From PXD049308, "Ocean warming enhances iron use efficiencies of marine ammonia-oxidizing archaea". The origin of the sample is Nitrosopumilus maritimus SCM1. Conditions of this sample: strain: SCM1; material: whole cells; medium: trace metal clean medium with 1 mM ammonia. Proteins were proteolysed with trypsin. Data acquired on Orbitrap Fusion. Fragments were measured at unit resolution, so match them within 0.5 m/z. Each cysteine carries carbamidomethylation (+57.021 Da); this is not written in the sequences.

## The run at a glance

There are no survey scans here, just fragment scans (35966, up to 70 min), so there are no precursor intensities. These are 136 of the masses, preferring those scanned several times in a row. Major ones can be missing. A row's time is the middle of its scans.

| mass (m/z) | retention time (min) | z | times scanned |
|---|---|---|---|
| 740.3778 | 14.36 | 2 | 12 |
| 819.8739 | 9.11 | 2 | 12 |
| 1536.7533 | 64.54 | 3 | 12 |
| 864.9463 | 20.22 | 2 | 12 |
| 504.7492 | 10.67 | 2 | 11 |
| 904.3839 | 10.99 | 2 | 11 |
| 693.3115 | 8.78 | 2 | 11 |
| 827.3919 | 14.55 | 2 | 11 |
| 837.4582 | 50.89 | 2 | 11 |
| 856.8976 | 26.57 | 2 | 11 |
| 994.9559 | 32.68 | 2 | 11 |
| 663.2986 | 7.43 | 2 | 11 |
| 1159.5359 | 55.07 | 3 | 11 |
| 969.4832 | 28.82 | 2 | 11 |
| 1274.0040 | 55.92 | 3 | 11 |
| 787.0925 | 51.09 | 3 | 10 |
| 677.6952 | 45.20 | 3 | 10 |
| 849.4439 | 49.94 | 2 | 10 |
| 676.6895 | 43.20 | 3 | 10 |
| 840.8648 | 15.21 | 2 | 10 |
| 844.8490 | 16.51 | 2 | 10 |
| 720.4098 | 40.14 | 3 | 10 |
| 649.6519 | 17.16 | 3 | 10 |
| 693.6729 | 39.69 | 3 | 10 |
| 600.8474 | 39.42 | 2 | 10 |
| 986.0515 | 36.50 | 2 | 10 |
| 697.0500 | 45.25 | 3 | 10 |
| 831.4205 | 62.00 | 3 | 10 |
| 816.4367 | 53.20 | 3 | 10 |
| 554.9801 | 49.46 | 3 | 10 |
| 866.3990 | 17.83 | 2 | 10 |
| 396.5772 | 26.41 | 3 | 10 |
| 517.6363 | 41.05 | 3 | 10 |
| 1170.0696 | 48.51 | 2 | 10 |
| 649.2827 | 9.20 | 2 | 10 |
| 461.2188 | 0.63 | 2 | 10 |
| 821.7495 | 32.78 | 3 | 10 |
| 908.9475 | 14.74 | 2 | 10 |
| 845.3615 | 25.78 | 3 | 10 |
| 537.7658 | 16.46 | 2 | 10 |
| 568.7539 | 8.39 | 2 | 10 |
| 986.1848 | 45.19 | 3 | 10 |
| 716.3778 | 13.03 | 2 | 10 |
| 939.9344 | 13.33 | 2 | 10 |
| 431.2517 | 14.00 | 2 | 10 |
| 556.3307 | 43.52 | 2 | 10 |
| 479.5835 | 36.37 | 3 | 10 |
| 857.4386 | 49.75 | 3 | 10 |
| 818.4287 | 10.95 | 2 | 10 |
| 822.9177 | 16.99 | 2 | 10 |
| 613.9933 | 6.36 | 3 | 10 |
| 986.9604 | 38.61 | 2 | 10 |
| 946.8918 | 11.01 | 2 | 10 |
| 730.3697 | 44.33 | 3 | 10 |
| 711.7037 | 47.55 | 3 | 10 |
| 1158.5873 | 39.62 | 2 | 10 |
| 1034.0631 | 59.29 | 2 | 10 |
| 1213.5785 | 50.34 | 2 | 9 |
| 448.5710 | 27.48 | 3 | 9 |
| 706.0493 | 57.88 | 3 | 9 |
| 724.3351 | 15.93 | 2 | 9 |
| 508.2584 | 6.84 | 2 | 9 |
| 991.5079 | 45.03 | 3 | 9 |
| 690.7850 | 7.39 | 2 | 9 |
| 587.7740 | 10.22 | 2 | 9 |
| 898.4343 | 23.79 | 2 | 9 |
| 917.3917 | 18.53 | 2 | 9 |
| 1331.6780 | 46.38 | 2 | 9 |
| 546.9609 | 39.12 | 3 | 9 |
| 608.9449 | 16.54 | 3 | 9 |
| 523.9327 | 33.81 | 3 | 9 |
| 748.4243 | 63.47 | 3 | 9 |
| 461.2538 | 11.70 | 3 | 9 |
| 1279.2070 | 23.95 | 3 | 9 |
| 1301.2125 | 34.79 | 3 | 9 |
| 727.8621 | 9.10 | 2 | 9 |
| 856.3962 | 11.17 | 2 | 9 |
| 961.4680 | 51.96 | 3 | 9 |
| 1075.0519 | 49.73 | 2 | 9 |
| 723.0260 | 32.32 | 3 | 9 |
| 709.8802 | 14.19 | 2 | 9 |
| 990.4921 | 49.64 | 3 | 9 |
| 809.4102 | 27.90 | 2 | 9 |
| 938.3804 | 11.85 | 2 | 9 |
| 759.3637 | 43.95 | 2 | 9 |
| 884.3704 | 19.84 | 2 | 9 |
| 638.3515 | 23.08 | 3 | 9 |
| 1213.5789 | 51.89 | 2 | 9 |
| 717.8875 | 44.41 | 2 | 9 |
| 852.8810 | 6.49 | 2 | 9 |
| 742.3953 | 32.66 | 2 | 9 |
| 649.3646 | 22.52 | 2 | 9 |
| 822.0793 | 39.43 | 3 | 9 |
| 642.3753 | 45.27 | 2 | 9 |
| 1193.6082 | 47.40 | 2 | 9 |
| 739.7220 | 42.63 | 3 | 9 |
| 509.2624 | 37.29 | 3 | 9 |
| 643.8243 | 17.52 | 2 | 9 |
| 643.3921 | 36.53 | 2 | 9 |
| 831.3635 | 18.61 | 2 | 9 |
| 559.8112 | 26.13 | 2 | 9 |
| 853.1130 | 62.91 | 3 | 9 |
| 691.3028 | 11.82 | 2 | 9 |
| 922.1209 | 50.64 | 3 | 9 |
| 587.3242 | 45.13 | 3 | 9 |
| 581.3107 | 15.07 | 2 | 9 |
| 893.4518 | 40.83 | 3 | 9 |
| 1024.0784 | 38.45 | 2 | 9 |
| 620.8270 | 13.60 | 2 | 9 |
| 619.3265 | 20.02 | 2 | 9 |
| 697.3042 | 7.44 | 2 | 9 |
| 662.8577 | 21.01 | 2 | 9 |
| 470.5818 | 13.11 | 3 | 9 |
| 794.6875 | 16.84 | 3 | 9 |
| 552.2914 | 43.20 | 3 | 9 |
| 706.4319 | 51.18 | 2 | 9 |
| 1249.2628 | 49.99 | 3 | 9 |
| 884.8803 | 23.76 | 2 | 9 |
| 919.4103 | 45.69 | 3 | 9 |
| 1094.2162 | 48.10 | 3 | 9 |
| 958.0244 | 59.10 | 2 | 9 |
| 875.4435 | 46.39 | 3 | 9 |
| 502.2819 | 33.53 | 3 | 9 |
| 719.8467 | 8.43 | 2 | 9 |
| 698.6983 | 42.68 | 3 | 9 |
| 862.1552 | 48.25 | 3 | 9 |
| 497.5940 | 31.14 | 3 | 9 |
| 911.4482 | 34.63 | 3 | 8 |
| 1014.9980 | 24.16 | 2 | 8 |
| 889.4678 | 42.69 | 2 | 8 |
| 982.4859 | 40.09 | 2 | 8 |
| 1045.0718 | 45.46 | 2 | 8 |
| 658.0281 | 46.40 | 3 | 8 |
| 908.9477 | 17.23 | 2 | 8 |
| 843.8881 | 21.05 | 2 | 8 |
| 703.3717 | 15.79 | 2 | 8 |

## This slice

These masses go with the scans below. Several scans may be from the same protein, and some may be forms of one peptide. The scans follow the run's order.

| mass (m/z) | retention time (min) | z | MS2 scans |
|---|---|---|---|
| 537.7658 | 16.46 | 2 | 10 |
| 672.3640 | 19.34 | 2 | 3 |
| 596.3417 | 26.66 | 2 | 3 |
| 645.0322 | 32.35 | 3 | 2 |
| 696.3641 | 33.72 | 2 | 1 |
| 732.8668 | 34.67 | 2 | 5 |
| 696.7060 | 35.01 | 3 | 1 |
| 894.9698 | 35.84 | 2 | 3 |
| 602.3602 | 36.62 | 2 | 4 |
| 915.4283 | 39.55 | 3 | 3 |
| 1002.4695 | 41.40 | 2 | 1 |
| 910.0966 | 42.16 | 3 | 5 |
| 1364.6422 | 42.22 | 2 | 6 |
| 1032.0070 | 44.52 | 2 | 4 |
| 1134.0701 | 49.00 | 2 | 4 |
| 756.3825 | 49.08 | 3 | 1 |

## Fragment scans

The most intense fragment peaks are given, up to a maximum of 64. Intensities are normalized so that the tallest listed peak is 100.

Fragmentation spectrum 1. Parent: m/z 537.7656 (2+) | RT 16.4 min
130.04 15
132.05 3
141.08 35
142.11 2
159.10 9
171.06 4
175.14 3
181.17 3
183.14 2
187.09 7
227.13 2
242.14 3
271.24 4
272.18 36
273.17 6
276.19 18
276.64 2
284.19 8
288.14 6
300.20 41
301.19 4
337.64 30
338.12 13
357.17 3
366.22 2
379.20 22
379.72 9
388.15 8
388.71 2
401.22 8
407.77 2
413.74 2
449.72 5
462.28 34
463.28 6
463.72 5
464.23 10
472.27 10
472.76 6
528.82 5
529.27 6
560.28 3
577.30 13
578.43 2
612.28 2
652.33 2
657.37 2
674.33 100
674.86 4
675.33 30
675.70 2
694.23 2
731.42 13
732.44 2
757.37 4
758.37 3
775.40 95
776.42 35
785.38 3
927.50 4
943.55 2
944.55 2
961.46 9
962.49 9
Assignment: IWTPDGETR
Probability correct: 0.99
From: Blue (Type 1) copper domain protein (Nmar_1102, A9A4M0)
Annotated peaks:
m/z 175.14: y1
m/z 276.19: y2
m/z 462.28: y4
m/z 577.30: y5
m/z 674.33: y6
m/z 337.64: y6(2+)
m/z 775.40: y7
m/z 961.46: y8
m/z 300.20: b2
m/z 401.22: b3
m/z 560.28: y5-NH3
m/z 657.37: y6-NH3
m/z 757.37: y7-H2O
m/z 379.20: y7-H2O(2+)
m/z 943.55: y8-H2O
m/z 472.27: y8-H2O(2+)
m/z 652.33: b6-H2O
m/z 272.18: a2
m/z 388.15: y7(2+) or y3-NH3
m/z 528.82: parent-H2O(2+)
m/z 159.10: W immonium
m/z 463.28: y4 isotope
m/z 578.43: y5 isotope
m/z 776.42: y7 isotope

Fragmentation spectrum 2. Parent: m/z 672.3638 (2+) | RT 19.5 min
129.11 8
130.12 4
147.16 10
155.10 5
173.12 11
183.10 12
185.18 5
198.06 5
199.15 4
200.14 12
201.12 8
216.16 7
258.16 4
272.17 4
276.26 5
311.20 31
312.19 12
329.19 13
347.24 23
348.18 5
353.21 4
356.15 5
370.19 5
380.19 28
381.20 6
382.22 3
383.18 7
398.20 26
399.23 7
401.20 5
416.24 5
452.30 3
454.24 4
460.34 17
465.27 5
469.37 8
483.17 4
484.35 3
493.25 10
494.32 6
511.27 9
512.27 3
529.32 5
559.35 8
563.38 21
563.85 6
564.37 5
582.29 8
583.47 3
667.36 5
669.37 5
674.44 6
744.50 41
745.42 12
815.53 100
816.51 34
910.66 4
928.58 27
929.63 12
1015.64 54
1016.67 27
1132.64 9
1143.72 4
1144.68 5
Assignment: EAQSLAANVIAEK
Probability correct: 0.99
From: D-isomer specific 2-hydroxyacid dehydrogenase NAD-binding (Nmar_1258, A9A1H5)
Annotated peaks:
m/z 147.16: y1
m/z 276.26: y2
m/z 347.24: y3
m/z 460.34: y4
m/z 559.35: y5
m/z 744.50: y7
m/z 815.53: y8
m/z 928.58: y9
m/z 1015.64: y10
m/z 1143.72: y11
m/z 201.12: b2
m/z 329.19: b3
m/z 416.24: b4
m/z 529.32: b5
m/z 129.11: y1-H2O
m/z 258.16: y2-H2O
m/z 910.66: y9-H2O
m/z 563.38: y11-H2O(2+)
m/z 183.10: b2-H2O
m/z 311.20: b3-H2O
m/z 398.20: b4-H2O
m/z 511.27: b5-H2O
m/z 582.29: b6-H2O
m/z 173.12: a2
m/z 583.47: b6-H2O isotope
m/z 745.42: y7 isotope
m/z 816.51: y8 isotope
m/z 929.63: y9 isotope
m/z 1016.67: y10 isotope

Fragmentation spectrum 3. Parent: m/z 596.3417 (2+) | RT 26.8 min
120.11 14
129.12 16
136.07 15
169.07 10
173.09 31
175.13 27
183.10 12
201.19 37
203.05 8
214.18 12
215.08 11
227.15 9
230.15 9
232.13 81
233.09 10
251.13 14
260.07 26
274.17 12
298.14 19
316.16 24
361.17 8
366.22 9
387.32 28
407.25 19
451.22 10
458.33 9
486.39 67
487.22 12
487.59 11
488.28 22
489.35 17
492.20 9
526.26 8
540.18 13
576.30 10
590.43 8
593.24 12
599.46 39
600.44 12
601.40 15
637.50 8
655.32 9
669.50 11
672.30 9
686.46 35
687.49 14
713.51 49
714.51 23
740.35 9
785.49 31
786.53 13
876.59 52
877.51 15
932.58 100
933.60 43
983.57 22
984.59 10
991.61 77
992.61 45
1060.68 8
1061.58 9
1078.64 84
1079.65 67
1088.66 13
Assignment: ISDYNIVIVR
Probability correct: 0.99
From: D-isomer specific 2-hydroxyacid dehydrogenase NAD-binding (Nmar_1258, A9A1H5)
Annotated peaks:
m/z 175.13: y1
m/z 274.17: y2
m/z 387.32: y3
m/z 486.39: y4
m/z 599.46: y5
m/z 713.51: y6
m/z 876.59: y7
m/z 991.61: y8
m/z 1078.64: y9
m/z 201.19: b2
m/z 316.16: b3
m/z 593.24: b5
m/z 1061.58: y9-NH3
m/z 183.10: b2-H2O
m/z 298.14: b3-H2O
m/z 576.30: b5-NH3
m/z 173.09: a2
m/z 451.22: a4
m/z 136.07: Y immonium
m/z 487.22: y4 isotope
m/z 600.44: y5 isotope
m/z 714.51: y6 isotope
m/z 877.51: y7 isotope
m/z 992.61: y8 isotope
m/z 1079.65: y9 isotope

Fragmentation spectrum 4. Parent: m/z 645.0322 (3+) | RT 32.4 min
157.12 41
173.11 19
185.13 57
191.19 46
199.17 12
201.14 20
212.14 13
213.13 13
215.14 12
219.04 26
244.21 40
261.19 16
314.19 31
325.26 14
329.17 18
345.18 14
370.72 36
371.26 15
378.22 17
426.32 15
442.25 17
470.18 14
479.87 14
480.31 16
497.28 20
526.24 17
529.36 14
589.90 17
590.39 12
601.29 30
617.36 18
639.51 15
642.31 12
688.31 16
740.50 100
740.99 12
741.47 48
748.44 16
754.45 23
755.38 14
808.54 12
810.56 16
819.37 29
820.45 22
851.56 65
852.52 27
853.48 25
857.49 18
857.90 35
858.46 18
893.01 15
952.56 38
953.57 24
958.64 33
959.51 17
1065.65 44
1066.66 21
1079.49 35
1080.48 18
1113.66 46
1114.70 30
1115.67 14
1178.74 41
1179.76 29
Assignment: LAELDNVILTPHIGAQTK
Probability correct: 0.99
From: D-isomer specific 2-hydroxyacid dehydrogenase NAD-binding (Nmar_1258, A9A1H5)
Annotated peaks:
m/z 617.36: y6
m/z 754.45: y7
m/z 851.56: y8
m/z 952.56: y9
m/z 1065.65: y10
m/z 1178.74: y11
m/z 589.90: y11(2+)
m/z 810.56: y15(2+)
m/z 185.13: b2
m/z 314.19: b3
m/z 157.12: a2
m/z 852.52: y8 isotope
m/z 953.57: y9 isotope
m/z 1066.66: y10 isotope

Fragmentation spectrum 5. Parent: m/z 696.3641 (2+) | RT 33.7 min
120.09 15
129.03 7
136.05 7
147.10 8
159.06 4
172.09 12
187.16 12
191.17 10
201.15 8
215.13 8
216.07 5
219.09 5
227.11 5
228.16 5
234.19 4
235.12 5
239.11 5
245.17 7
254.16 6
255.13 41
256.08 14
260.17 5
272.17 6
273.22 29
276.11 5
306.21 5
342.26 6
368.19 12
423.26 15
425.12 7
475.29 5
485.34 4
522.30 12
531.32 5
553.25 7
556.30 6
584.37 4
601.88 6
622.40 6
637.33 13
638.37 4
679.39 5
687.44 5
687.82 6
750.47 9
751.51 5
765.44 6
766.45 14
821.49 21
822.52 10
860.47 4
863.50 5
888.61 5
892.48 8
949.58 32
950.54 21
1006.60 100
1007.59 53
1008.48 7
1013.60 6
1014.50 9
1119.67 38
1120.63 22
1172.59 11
Assignment: NGTLGGAALDVFEK
Probability correct: 0.99
From: D-isomer specific 2-hydroxyacid dehydrogenase NAD-binding (Nmar_1258, A9A1H5)
Annotated peaks:
m/z 147.10: y1
m/z 276.11: y2
m/z 423.26: y3
m/z 522.30: y4
m/z 637.33: y5
m/z 750.47: y6
m/z 821.49: y7
m/z 892.48: y8
m/z 949.58: y9
m/z 475.29: y9(2+)
m/z 1006.60: y10
m/z 1119.67: y11
m/z 172.09: b2
m/z 273.22: b3
m/z 255.13: b3-H2O
m/z 368.19: b4-H2O
m/z 553.25: b7-H2O
m/z 245.17: a3
m/z 687.44: parent-H2O(2+)
m/z 120.09: F immonium
m/z 638.37: y5 isotope
m/z 751.51: y6 isotope
m/z 822.52: y7 isotope
m/z 950.54: y9 isotope
m/z 1007.59: y10 isotope
m/z 1120.63: y11 isotope

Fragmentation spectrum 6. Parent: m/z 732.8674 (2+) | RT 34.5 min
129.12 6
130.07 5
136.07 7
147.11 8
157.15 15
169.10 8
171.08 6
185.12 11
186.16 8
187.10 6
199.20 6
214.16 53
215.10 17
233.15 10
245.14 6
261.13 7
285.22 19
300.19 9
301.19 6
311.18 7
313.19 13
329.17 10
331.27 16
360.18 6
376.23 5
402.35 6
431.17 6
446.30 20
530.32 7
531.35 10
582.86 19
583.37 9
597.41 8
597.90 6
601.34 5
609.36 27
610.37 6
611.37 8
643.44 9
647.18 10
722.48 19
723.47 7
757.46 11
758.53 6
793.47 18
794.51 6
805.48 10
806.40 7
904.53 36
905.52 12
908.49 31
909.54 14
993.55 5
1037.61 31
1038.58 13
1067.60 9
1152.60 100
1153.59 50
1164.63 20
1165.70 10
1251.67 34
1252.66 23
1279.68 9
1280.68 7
Assignment: GGVVDEDALYDALK
Probability correct: 0.99
From: D-isomer specific 2-hydroxyacid dehydrogenase NAD-binding (Nmar_1258, A9A1H5)
Annotated peaks:
m/z 147.11: y1
m/z 331.27: y3
m/z 446.30: y4
m/z 609.36: y5
m/z 722.48: y6
m/z 793.47: y7
m/z 908.49: y8
m/z 1037.61: y9
m/z 1152.60: y10
m/z 1251.67: y11
m/z 214.16: b3
m/z 313.19: b4
m/z 129.12: y1-H2O
m/z 285.22: a4
m/z 136.07: Y immonium
m/z 610.37: y5 isotope
m/z 723.47: y6 isotope
m/z 794.51: y7 isotope
m/z 909.54: y8 isotope
m/z 1038.58: y9 isotope
m/z 1153.59: y10 isotope
m/z 1252.66: y11 isotope

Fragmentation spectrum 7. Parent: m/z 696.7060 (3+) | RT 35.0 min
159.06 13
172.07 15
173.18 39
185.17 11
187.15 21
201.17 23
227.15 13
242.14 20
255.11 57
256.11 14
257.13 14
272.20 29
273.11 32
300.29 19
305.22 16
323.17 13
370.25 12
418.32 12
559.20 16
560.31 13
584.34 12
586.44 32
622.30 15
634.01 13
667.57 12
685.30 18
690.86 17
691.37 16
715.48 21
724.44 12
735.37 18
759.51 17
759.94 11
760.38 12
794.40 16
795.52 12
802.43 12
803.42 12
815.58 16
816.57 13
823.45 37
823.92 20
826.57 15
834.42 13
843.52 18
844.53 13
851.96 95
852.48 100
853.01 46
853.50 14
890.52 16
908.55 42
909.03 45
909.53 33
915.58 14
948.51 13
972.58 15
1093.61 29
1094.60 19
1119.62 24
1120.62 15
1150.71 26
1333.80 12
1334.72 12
Relative to scan 5, this peptide measures about 696.38 Da heavier. The peaks in common include scan 5's b2 and b3. Moved by the same mass, divided by the ion's charge: scan 5's y1 to 843.52 (y8 here), y2 to 972.58 (y9 here), y3 to 1119.62 (y10 here), y5 to 1333.80 (y12 here), y9(2+) to 823.45 (y16(2+) here).
Assignment: NGTLGGAALDVFEKEPAIGTK
Probability correct: 0.99
From: D-isomer specific 2-hydroxyacid dehydrogenase NAD-binding (Nmar_1258, A9A1H5)
Annotated peaks:
m/z 305.22: y3
m/z 418.32: y4
m/z 586.44: y6
m/z 715.48: y7
m/z 843.52: y8
m/z 972.58: y9
m/z 1119.62: y10
m/z 1333.80: y12
m/z 667.57: y12(2+)
m/z 759.51: y14(2+)
m/z 823.45: y16(2+)
m/z 851.96: y17(2+)
m/z 908.55: y18(2+)
m/z 172.07: b2
m/z 273.11: b3
m/z 255.11: b3-H2O
m/z 690.86: parent-H2O(3+)
m/z 1120.62: y10 isotope
m/z 1334.72: y12 isotope

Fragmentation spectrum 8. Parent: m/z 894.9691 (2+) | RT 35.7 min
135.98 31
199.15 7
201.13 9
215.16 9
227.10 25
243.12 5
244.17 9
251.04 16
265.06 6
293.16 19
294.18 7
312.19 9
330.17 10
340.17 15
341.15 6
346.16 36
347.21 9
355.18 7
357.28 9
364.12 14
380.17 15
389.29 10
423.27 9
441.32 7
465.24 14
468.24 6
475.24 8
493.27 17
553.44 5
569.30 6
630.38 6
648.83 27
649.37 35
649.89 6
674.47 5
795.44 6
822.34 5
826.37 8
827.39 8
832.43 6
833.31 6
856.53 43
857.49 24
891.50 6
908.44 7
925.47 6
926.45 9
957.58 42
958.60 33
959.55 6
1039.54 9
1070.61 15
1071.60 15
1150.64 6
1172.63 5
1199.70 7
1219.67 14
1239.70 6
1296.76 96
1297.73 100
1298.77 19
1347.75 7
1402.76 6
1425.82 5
Assignment: ISYEPEITPEQILEK
Probability correct: 0.99
From: D-isomer specific 2-hydroxyacid dehydrogenase NAD-binding (Nmar_1258, A9A1H5)
Annotated peaks:
m/z 389.29: y3
m/z 630.38: y5
m/z 856.53: y7
m/z 957.58: y8
m/z 1070.61: y9
m/z 1199.70: y10
m/z 1296.76: y11
m/z 648.83: y11(2+)
m/z 1425.82: y12
m/z 201.13: b2
m/z 364.12: b3
m/z 493.27: b4
m/z 832.43: b7
m/z 346.16: b3-H2O
m/z 475.24: b4-H2O
m/z 465.24: a4
m/z 135.98: Y immonium
m/z 857.49: y7 isotope
m/z 958.60: y8 isotope

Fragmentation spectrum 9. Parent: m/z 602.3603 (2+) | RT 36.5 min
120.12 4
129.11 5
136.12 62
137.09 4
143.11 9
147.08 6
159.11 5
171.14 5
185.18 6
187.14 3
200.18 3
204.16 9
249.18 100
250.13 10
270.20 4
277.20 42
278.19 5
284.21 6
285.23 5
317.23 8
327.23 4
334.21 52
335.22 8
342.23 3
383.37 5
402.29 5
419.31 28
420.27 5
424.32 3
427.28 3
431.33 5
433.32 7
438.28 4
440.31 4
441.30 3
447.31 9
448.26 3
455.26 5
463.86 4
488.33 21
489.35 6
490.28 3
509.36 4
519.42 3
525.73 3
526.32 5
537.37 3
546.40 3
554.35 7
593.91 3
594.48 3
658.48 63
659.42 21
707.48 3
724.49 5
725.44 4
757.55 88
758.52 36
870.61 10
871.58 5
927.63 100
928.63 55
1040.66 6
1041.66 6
Assignment: YLGIVGLGNIGK
Probability correct: 0.99
From: D-isomer specific 2-hydroxyacid dehydrogenase NAD-binding (Nmar_1258, A9A1H5)
Annotated peaks:
m/z 147.08: y1
m/z 204.16: y2
m/z 317.23: y3
m/z 431.33: y4
m/z 488.33: y5
m/z 658.48: y7
m/z 757.55: y8
m/z 870.61: y9
m/z 927.63: y10
m/z 277.20: b2
m/z 334.21: b3
m/z 447.31: b4
m/z 546.40: b5
m/z 129.11: y1-H2O
m/z 187.14: y2-NH3
m/z 249.18: a2
m/z 419.31: a4
m/z 448.26: b4 isotope
m/z 489.35: y5 isotope
m/z 659.42: y7 isotope
m/z 758.52: y8 isotope
m/z 871.58: y9 isotope
m/z 928.63: y10 isotope

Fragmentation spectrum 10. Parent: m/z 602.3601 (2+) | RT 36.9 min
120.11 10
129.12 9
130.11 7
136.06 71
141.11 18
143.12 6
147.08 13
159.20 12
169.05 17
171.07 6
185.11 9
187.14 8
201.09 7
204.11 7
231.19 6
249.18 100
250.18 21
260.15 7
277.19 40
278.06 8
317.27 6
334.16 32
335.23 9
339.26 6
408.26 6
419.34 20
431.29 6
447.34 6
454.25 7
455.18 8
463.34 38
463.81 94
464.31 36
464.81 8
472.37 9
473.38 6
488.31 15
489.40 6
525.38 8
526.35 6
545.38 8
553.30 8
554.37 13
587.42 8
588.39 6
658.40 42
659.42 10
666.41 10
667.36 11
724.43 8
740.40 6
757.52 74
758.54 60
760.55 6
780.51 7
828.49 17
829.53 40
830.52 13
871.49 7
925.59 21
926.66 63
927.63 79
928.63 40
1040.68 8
Same precursor as scan 9 and at about the same time. Shared peaks include that scan's y1, y2, y3, y4, y5, y7, y8 and y10.
Assignment: YLGIVGLGNIGK
Probability correct: 0.99
From: D-isomer specific 2-hydroxyacid dehydrogenase NAD-binding (Nmar_1258, A9A1H5)
Annotated peaks:
m/z 147.08: y1
m/z 204.11: y2
m/z 317.27: y3
m/z 431.29: y4
m/z 488.31: y5
m/z 658.40: y7
m/z 757.52: y8
m/z 927.63: y10
m/z 1040.68: y11
m/z 277.19: b2
m/z 334.16: b3
m/z 447.34: b4
m/z 129.12: y1-H2O
m/z 187.14: y2-NH3
m/z 740.40: y8-NH3
m/z 260.15: b2-NH3
m/z 249.18: a2
m/z 419.34: a4
m/z 489.40: y5 isotope
m/z 659.42: y7 isotope
m/z 928.63: y10 isotope

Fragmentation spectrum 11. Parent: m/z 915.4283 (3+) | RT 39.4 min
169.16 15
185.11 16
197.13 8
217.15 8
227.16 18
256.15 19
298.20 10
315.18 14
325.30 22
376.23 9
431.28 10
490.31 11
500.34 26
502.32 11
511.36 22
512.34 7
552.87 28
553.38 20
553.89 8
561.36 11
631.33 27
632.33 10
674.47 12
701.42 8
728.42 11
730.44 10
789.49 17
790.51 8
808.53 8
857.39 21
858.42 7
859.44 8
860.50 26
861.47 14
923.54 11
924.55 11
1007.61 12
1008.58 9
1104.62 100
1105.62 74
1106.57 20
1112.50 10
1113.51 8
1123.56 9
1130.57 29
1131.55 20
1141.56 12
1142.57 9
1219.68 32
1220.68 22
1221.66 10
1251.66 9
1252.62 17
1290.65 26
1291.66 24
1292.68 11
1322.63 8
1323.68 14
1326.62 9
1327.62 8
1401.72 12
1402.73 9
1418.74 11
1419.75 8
Assignment: TTAPEPQM[Oxidation]EEPVQADPFADLADEVK
Probability correct: 0.99
From: Blue (Type 1) copper domain protein (Nmar_1102, A9A4M0)
Annotated peaks:
m/z 490.31: y4
m/z 561.36: y5
m/z 674.47: y6
m/z 789.49: y7
m/z 860.50: y8
m/z 1007.61: y9
m/z 1104.62: y10
m/z 552.87: y10(2+)
m/z 1219.68: y11
m/z 1290.65: y12
m/z 1418.74: y13
m/z 500.34: b5
m/z 1130.57: b10
m/z 1326.62: b12
m/z 1401.72: y13-NH3
m/z 185.11: b2-H2O
m/z 256.15: b3-H2O
m/z 1112.50: b10-H2O
m/z 790.51: y7 isotope
m/z 861.47: y8 isotope
m/z 1008.58: y9 isotope
m/z 1105.62: y10 isotope
m/z 1131.55: b10 isotope
m/z 1220.68: y11 isotope
m/z 1291.66: y12 isotope
m/z 1327.62: b12 isotope
m/z 1402.73: y13-NH3 isotope
m/z 1419.75: y13 isotope

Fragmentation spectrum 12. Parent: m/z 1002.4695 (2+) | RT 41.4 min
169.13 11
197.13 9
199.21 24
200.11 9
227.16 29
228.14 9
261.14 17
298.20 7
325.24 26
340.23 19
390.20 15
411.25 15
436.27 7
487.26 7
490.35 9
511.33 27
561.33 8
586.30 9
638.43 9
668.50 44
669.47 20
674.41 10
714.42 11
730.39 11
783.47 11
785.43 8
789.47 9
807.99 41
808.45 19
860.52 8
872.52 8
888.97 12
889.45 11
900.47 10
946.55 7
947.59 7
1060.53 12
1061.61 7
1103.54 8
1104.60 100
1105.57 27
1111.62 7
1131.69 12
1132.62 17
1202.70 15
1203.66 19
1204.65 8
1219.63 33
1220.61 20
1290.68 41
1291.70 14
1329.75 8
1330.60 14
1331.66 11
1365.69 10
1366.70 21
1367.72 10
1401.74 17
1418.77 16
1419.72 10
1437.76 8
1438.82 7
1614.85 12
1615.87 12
Against scan 11, the neutral mass is about 740.34 Da lighter. The peaks in common include that scan's y5, y6, y7, y8, y10, y11, y12 and y13. Moved by the same mass: scan 11's b10 to 390.20 (b3 here), b12 to 586.30 (b5 here).
Assignment: MEEPVQADPFADLADEVK
Probability correct: 0.99
From: Blue (Type 1) copper domain protein (Nmar_1102, A9A4M0)
Annotated peaks:
m/z 490.35: y4
m/z 561.33: y5
m/z 674.41: y6
m/z 789.47: y7
m/z 860.52: y8
m/z 1104.60: y10
m/z 1219.63: y11
m/z 1290.68: y12
m/z 1418.77: y13
m/z 1614.85: y15
m/z 807.99: y15(2+)
m/z 261.14: b2
m/z 390.20: b3
m/z 487.26: b4
m/z 586.30: b5
m/z 714.42: b6
m/z 785.43: b7
m/z 900.47: b8
m/z 1330.60: b12
m/z 1202.70: y11-NH3
m/z 1401.74: y13-NH3
m/z 872.52: y16(2+) or a8
m/z 1105.57: y10 isotope
m/z 1220.61: y11 isotope
m/z 1291.70: y12 isotope
m/z 1331.66: b12 isotope
m/z 1419.72: y13 isotope
m/z 1615.87: y15 isotope

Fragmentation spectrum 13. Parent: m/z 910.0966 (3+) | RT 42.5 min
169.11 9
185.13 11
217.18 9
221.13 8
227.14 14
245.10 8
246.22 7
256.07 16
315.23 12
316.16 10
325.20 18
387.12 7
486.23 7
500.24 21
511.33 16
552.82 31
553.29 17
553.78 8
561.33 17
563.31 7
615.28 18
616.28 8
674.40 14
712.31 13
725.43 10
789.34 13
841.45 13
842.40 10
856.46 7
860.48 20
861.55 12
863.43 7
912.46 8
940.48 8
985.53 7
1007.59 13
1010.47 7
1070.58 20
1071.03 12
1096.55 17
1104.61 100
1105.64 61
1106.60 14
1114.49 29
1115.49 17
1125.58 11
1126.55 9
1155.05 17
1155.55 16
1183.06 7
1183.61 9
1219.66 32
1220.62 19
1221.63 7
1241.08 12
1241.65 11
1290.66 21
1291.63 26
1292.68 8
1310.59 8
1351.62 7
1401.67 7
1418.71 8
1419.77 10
Against scan 11, this peptide measures about 16.00 Da lighter. The peaks in common include scan 11's y7, y8, y9, y10, y10(2+), y11, y12 and y13. Moved by the same mass: scan 11's b10 to 1114.49, b12 to 1310.59.
Assignment: TTAPEPQMEEPVQADPFADLADEVK
Probability correct: 0.99
From: Blue (Type 1) copper domain protein (Nmar_1102, A9A4M0)
Annotated peaks:
m/z 561.33: y5
m/z 674.40: y6
m/z 789.34: y7
m/z 860.48: y8
m/z 1007.59: y9
m/z 1104.61: y10
m/z 552.82: y10(2+)
m/z 1219.66: y11
m/z 1290.66: y12
m/z 1418.71: y13
m/z 500.24: b5
m/z 725.43: b7
m/z 856.46: b8
m/z 985.53: b9
m/z 1114.49: b10
m/z 1310.59: b12
m/z 1291.63: b24(2+)
m/z 1401.67: y13-NH3
m/z 863.43: y16-H2O(2+)
m/z 185.13: b2-H2O
m/z 256.07: b3-H2O
m/z 1096.55: b10-H2O
m/z 1183.61: a11
m/z 1105.64: y10 isotope
m/z 1115.49: b10 isotope
m/z 1220.62: y11 isotope

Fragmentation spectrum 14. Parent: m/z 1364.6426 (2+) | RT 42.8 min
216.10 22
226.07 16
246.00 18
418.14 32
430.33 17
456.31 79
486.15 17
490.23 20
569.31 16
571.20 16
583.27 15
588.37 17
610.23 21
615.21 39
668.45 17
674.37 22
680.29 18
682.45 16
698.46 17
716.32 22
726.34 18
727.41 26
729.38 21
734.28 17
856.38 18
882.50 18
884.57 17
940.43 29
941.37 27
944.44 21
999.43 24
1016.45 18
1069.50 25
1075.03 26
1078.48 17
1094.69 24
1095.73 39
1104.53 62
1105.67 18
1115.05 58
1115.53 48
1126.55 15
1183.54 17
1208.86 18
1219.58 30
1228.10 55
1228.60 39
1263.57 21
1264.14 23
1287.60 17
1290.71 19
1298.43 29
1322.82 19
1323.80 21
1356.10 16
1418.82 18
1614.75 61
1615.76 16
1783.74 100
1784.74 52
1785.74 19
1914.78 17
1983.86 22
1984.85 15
Same neutral mass as scan 13, in a different charge state and at about the same time. The peaks in common include scan 13's b8, y6, y10, y11, y12 and y13.
Assignment: TTAPEPQMEEPVQADPFADLADEVK
Probability correct: 0.99
From: Blue (Type 1) copper domain protein (Nmar_1102, A9A4M0)
Annotated peaks:
m/z 490.23: y4
m/z 674.37: y6
m/z 1104.53: y10
m/z 1219.58: y11
m/z 1290.71: y12
m/z 1418.82: y13
m/z 1614.75: y15
m/z 1115.05: y20(2+)
m/z 1228.10: y22(2+)
m/z 1263.57: y23(2+)
m/z 856.38: b8
m/z 569.31: a6
m/z 1183.54: a11
m/z 246.00: y2 or a3
m/z 1105.67: y10 isotope
m/z 1615.76: y15 isotope

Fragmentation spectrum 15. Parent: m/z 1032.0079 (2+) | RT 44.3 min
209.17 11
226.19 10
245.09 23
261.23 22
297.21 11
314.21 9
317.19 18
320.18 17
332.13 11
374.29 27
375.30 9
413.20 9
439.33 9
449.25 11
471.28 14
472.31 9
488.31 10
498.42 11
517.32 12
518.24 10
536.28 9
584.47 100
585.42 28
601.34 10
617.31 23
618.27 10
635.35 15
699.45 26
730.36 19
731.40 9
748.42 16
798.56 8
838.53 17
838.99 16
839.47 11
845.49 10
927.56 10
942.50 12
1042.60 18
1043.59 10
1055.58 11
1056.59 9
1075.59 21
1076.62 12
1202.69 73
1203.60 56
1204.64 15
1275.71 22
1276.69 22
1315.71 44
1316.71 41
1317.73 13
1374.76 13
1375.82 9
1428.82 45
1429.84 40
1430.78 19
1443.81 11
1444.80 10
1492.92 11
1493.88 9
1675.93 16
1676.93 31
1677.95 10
Assignment: GFDESVLICDEVDPILNK
Probability correct: 0.99
From: D-isomer specific 2-hydroxyacid dehydrogenase NAD-binding (Nmar_1258, A9A1H5)
Annotated peaks:
m/z 261.23: y2
m/z 374.29: y3
m/z 584.47: y5
m/z 699.45: y6
m/z 798.56: y7
m/z 927.56: y8
m/z 1042.60: y9
m/z 1202.69: y10
m/z 1315.71: y11
m/z 1428.82: y12
m/z 320.18: b3
m/z 449.25: b4
m/z 536.28: b5
m/z 635.35: b6
m/z 748.42: b7
m/z 617.31: b6-H2O
m/z 730.36: b7-H2O
m/z 375.30: y3 isotope
m/z 585.42: y5 isotope
m/z 618.27: b6-H2O isotope
m/z 731.40: b7-H2O isotope
m/z 1043.59: y9 isotope
m/z 1203.60: y10 isotope
m/z 1316.71: y11 isotope
m/z 1429.84: y12 isotope

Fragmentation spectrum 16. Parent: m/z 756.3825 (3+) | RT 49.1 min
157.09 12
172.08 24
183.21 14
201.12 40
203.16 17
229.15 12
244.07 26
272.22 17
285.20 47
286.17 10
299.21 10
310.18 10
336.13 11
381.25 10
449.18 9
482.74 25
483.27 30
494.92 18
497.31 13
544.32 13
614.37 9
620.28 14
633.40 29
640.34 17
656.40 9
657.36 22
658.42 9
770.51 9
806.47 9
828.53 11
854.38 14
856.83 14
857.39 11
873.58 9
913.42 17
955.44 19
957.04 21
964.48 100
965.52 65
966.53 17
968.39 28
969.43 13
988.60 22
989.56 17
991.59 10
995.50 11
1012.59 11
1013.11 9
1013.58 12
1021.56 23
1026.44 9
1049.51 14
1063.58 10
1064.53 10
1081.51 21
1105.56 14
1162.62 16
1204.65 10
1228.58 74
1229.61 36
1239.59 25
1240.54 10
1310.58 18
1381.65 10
Assignment: ALNMNIIGYDVVPIDEEFSK
Probability correct: 0.90
From: D-isomer specific 2-hydroxyacid dehydrogenase NAD-binding (Nmar_1258, A9A1H5)
Annotated peaks:
m/z 381.25: y3
m/z 964.48: y8
m/z 482.74: y8(2+)
m/z 1063.58: y9
m/z 1162.62: y10
m/z 299.21: b3
m/z 544.32: b5
m/z 657.36: b6
m/z 770.51: b7
m/z 1105.56: b10
m/z 1204.65: b11
m/z 640.34: b6-NH3
m/z 157.09: a2
m/z 658.42: b6 isotope
m/z 965.52: y8 isotope

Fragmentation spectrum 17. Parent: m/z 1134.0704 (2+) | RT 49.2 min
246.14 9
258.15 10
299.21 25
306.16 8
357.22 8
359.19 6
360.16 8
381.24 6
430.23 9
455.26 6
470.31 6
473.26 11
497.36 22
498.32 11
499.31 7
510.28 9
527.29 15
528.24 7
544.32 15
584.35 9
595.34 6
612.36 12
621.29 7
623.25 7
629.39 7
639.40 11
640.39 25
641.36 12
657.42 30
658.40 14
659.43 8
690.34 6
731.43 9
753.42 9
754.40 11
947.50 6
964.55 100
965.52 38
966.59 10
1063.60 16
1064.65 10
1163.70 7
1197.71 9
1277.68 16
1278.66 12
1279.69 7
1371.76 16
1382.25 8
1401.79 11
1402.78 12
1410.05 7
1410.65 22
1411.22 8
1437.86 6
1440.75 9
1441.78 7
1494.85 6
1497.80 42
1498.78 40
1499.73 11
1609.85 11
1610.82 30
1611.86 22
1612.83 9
The same neutral mass as scan 16, at another charge and at about the same time. Recurring here: scan 16's b3, b5, b6, y3, y8 and y9.
Assignment: ALNMNIIGYDVVPIDEEFSK
Probability correct: 0.99
From: D-isomer specific 2-hydroxyacid dehydrogenase NAD-binding (Nmar_1258, A9A1H5)
Annotated peaks:
m/z 381.24: y3
m/z 510.28: y4
m/z 754.40: y6
m/z 964.55: y8
m/z 1063.60: y9
m/z 1277.68: y11
m/z 1440.75: y12
m/z 1497.80: y13
m/z 1610.82: y14
m/z 299.21: b3
m/z 430.23: b4
m/z 544.32: b5
m/z 657.42: b6
m/z 621.29: y5-H2O
m/z 947.50: y8-NH3
m/z 527.29: b5-NH3
m/z 640.39: b6-NH3
m/z 753.42: b7-NH3
m/z 629.39: a6
m/z 639.40: y5 or b6-H2O
m/z 528.24: b5-NH3 isotope
m/z 641.36: b6-NH3 isotope
m/z 658.40: b6 isotope
m/z 965.52: y8 isotope
m/z 1064.65: y9 isotope
m/z 1278.66: y11 isotope
m/z 1441.78: y12 isotope
m/z 1498.78: y13 isotope

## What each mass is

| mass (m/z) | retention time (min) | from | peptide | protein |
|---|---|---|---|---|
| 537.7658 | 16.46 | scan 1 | IWTPDGETR | Blue (Type 1) copper domain protein (A9A4M0) |
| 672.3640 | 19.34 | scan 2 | EAQSLAANVIAEK | D-isomer specific 2-hydroxyacid dehydrogenase NAD-binding (A9A1H5) |
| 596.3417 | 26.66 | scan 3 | ISDYNIVIVR | D-isomer specific 2-hydroxyacid dehydrogenase NAD-binding (A9A1H5) |
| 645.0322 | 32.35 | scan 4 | LAELDNVILTPHIGAQTK | D-isomer specific 2-hydroxyacid dehydrogenase NAD-binding (A9A1H5) |
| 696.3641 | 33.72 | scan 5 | NGTLGGAALDVFEK | D-isomer specific 2-hydroxyacid dehydrogenase NAD-binding (A9A1H5) |
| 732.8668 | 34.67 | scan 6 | GGVVDEDALYDALK | D-isomer specific 2-hydroxyacid dehydrogenase NAD-binding (A9A1H5) |
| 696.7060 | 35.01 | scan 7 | NGTLGGAALDVFEKEPAIGTK | D-isomer specific 2-hydroxyacid dehydrogenase NAD-binding (A9A1H5) |
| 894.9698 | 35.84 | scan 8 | ISYEPEITPEQILEK | D-isomer specific 2-hydroxyacid dehydrogenase NAD-binding (A9A1H5) |
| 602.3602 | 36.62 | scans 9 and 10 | YLGIVGLGNIGK | D-isomer specific 2-hydroxyacid dehydrogenase NAD-binding (A9A1H5) |
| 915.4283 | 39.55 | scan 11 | TTAPEPQM[Oxidation]EEPVQADPFADLADEVK | Blue (Type 1) copper domain protein (A9A4M0) |
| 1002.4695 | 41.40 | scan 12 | MEEPVQADPFADLADEVK | Blue (Type 1) copper domain protein (A9A4M0) |
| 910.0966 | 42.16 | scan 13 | TTAPEPQMEEPVQADPFADLADEVK | Blue (Type 1) copper domain protein (A9A4M0) |
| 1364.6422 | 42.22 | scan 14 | TTAPEPQMEEPVQADPFADLADEVK | Blue (Type 1) copper domain protein (A9A4M0) |
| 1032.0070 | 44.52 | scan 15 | GFDESVLICDEVDPILNK | D-isomer specific 2-hydroxyacid dehydrogenase NAD-binding (A9A1H5) |
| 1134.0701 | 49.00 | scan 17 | ALNMNIIGYDVVPIDEEFSK | D-isomer specific 2-hydroxyacid dehydrogenase NAD-binding (A9A1H5) |
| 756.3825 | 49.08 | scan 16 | ALNMNIIGYDVVPIDEEFSK | D-isomer specific 2-hydroxyacid dehydrogenase NAD-binding (A9A1H5) |

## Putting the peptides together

- Scans 1, 11, 12, 13 and 14: 3 peptides of Blue (Type 1) copper domain protein (Nmar_1102, A9A4M0). These scans cover residues 43-67 and 137-145 of its 318 residues.
- Scans 2, 3, 4, 5, 6, 7, 8, 9, 10, 15, 16 and 17: 10 peptides of D-isomer specific 2-hydroxyacid dehydrogenase NAD-binding (Nmar_1258, A9A1H5). These scans cover residues 2-19, 28-52, 145-156, 164-183 and 236-301 of its 310 residues.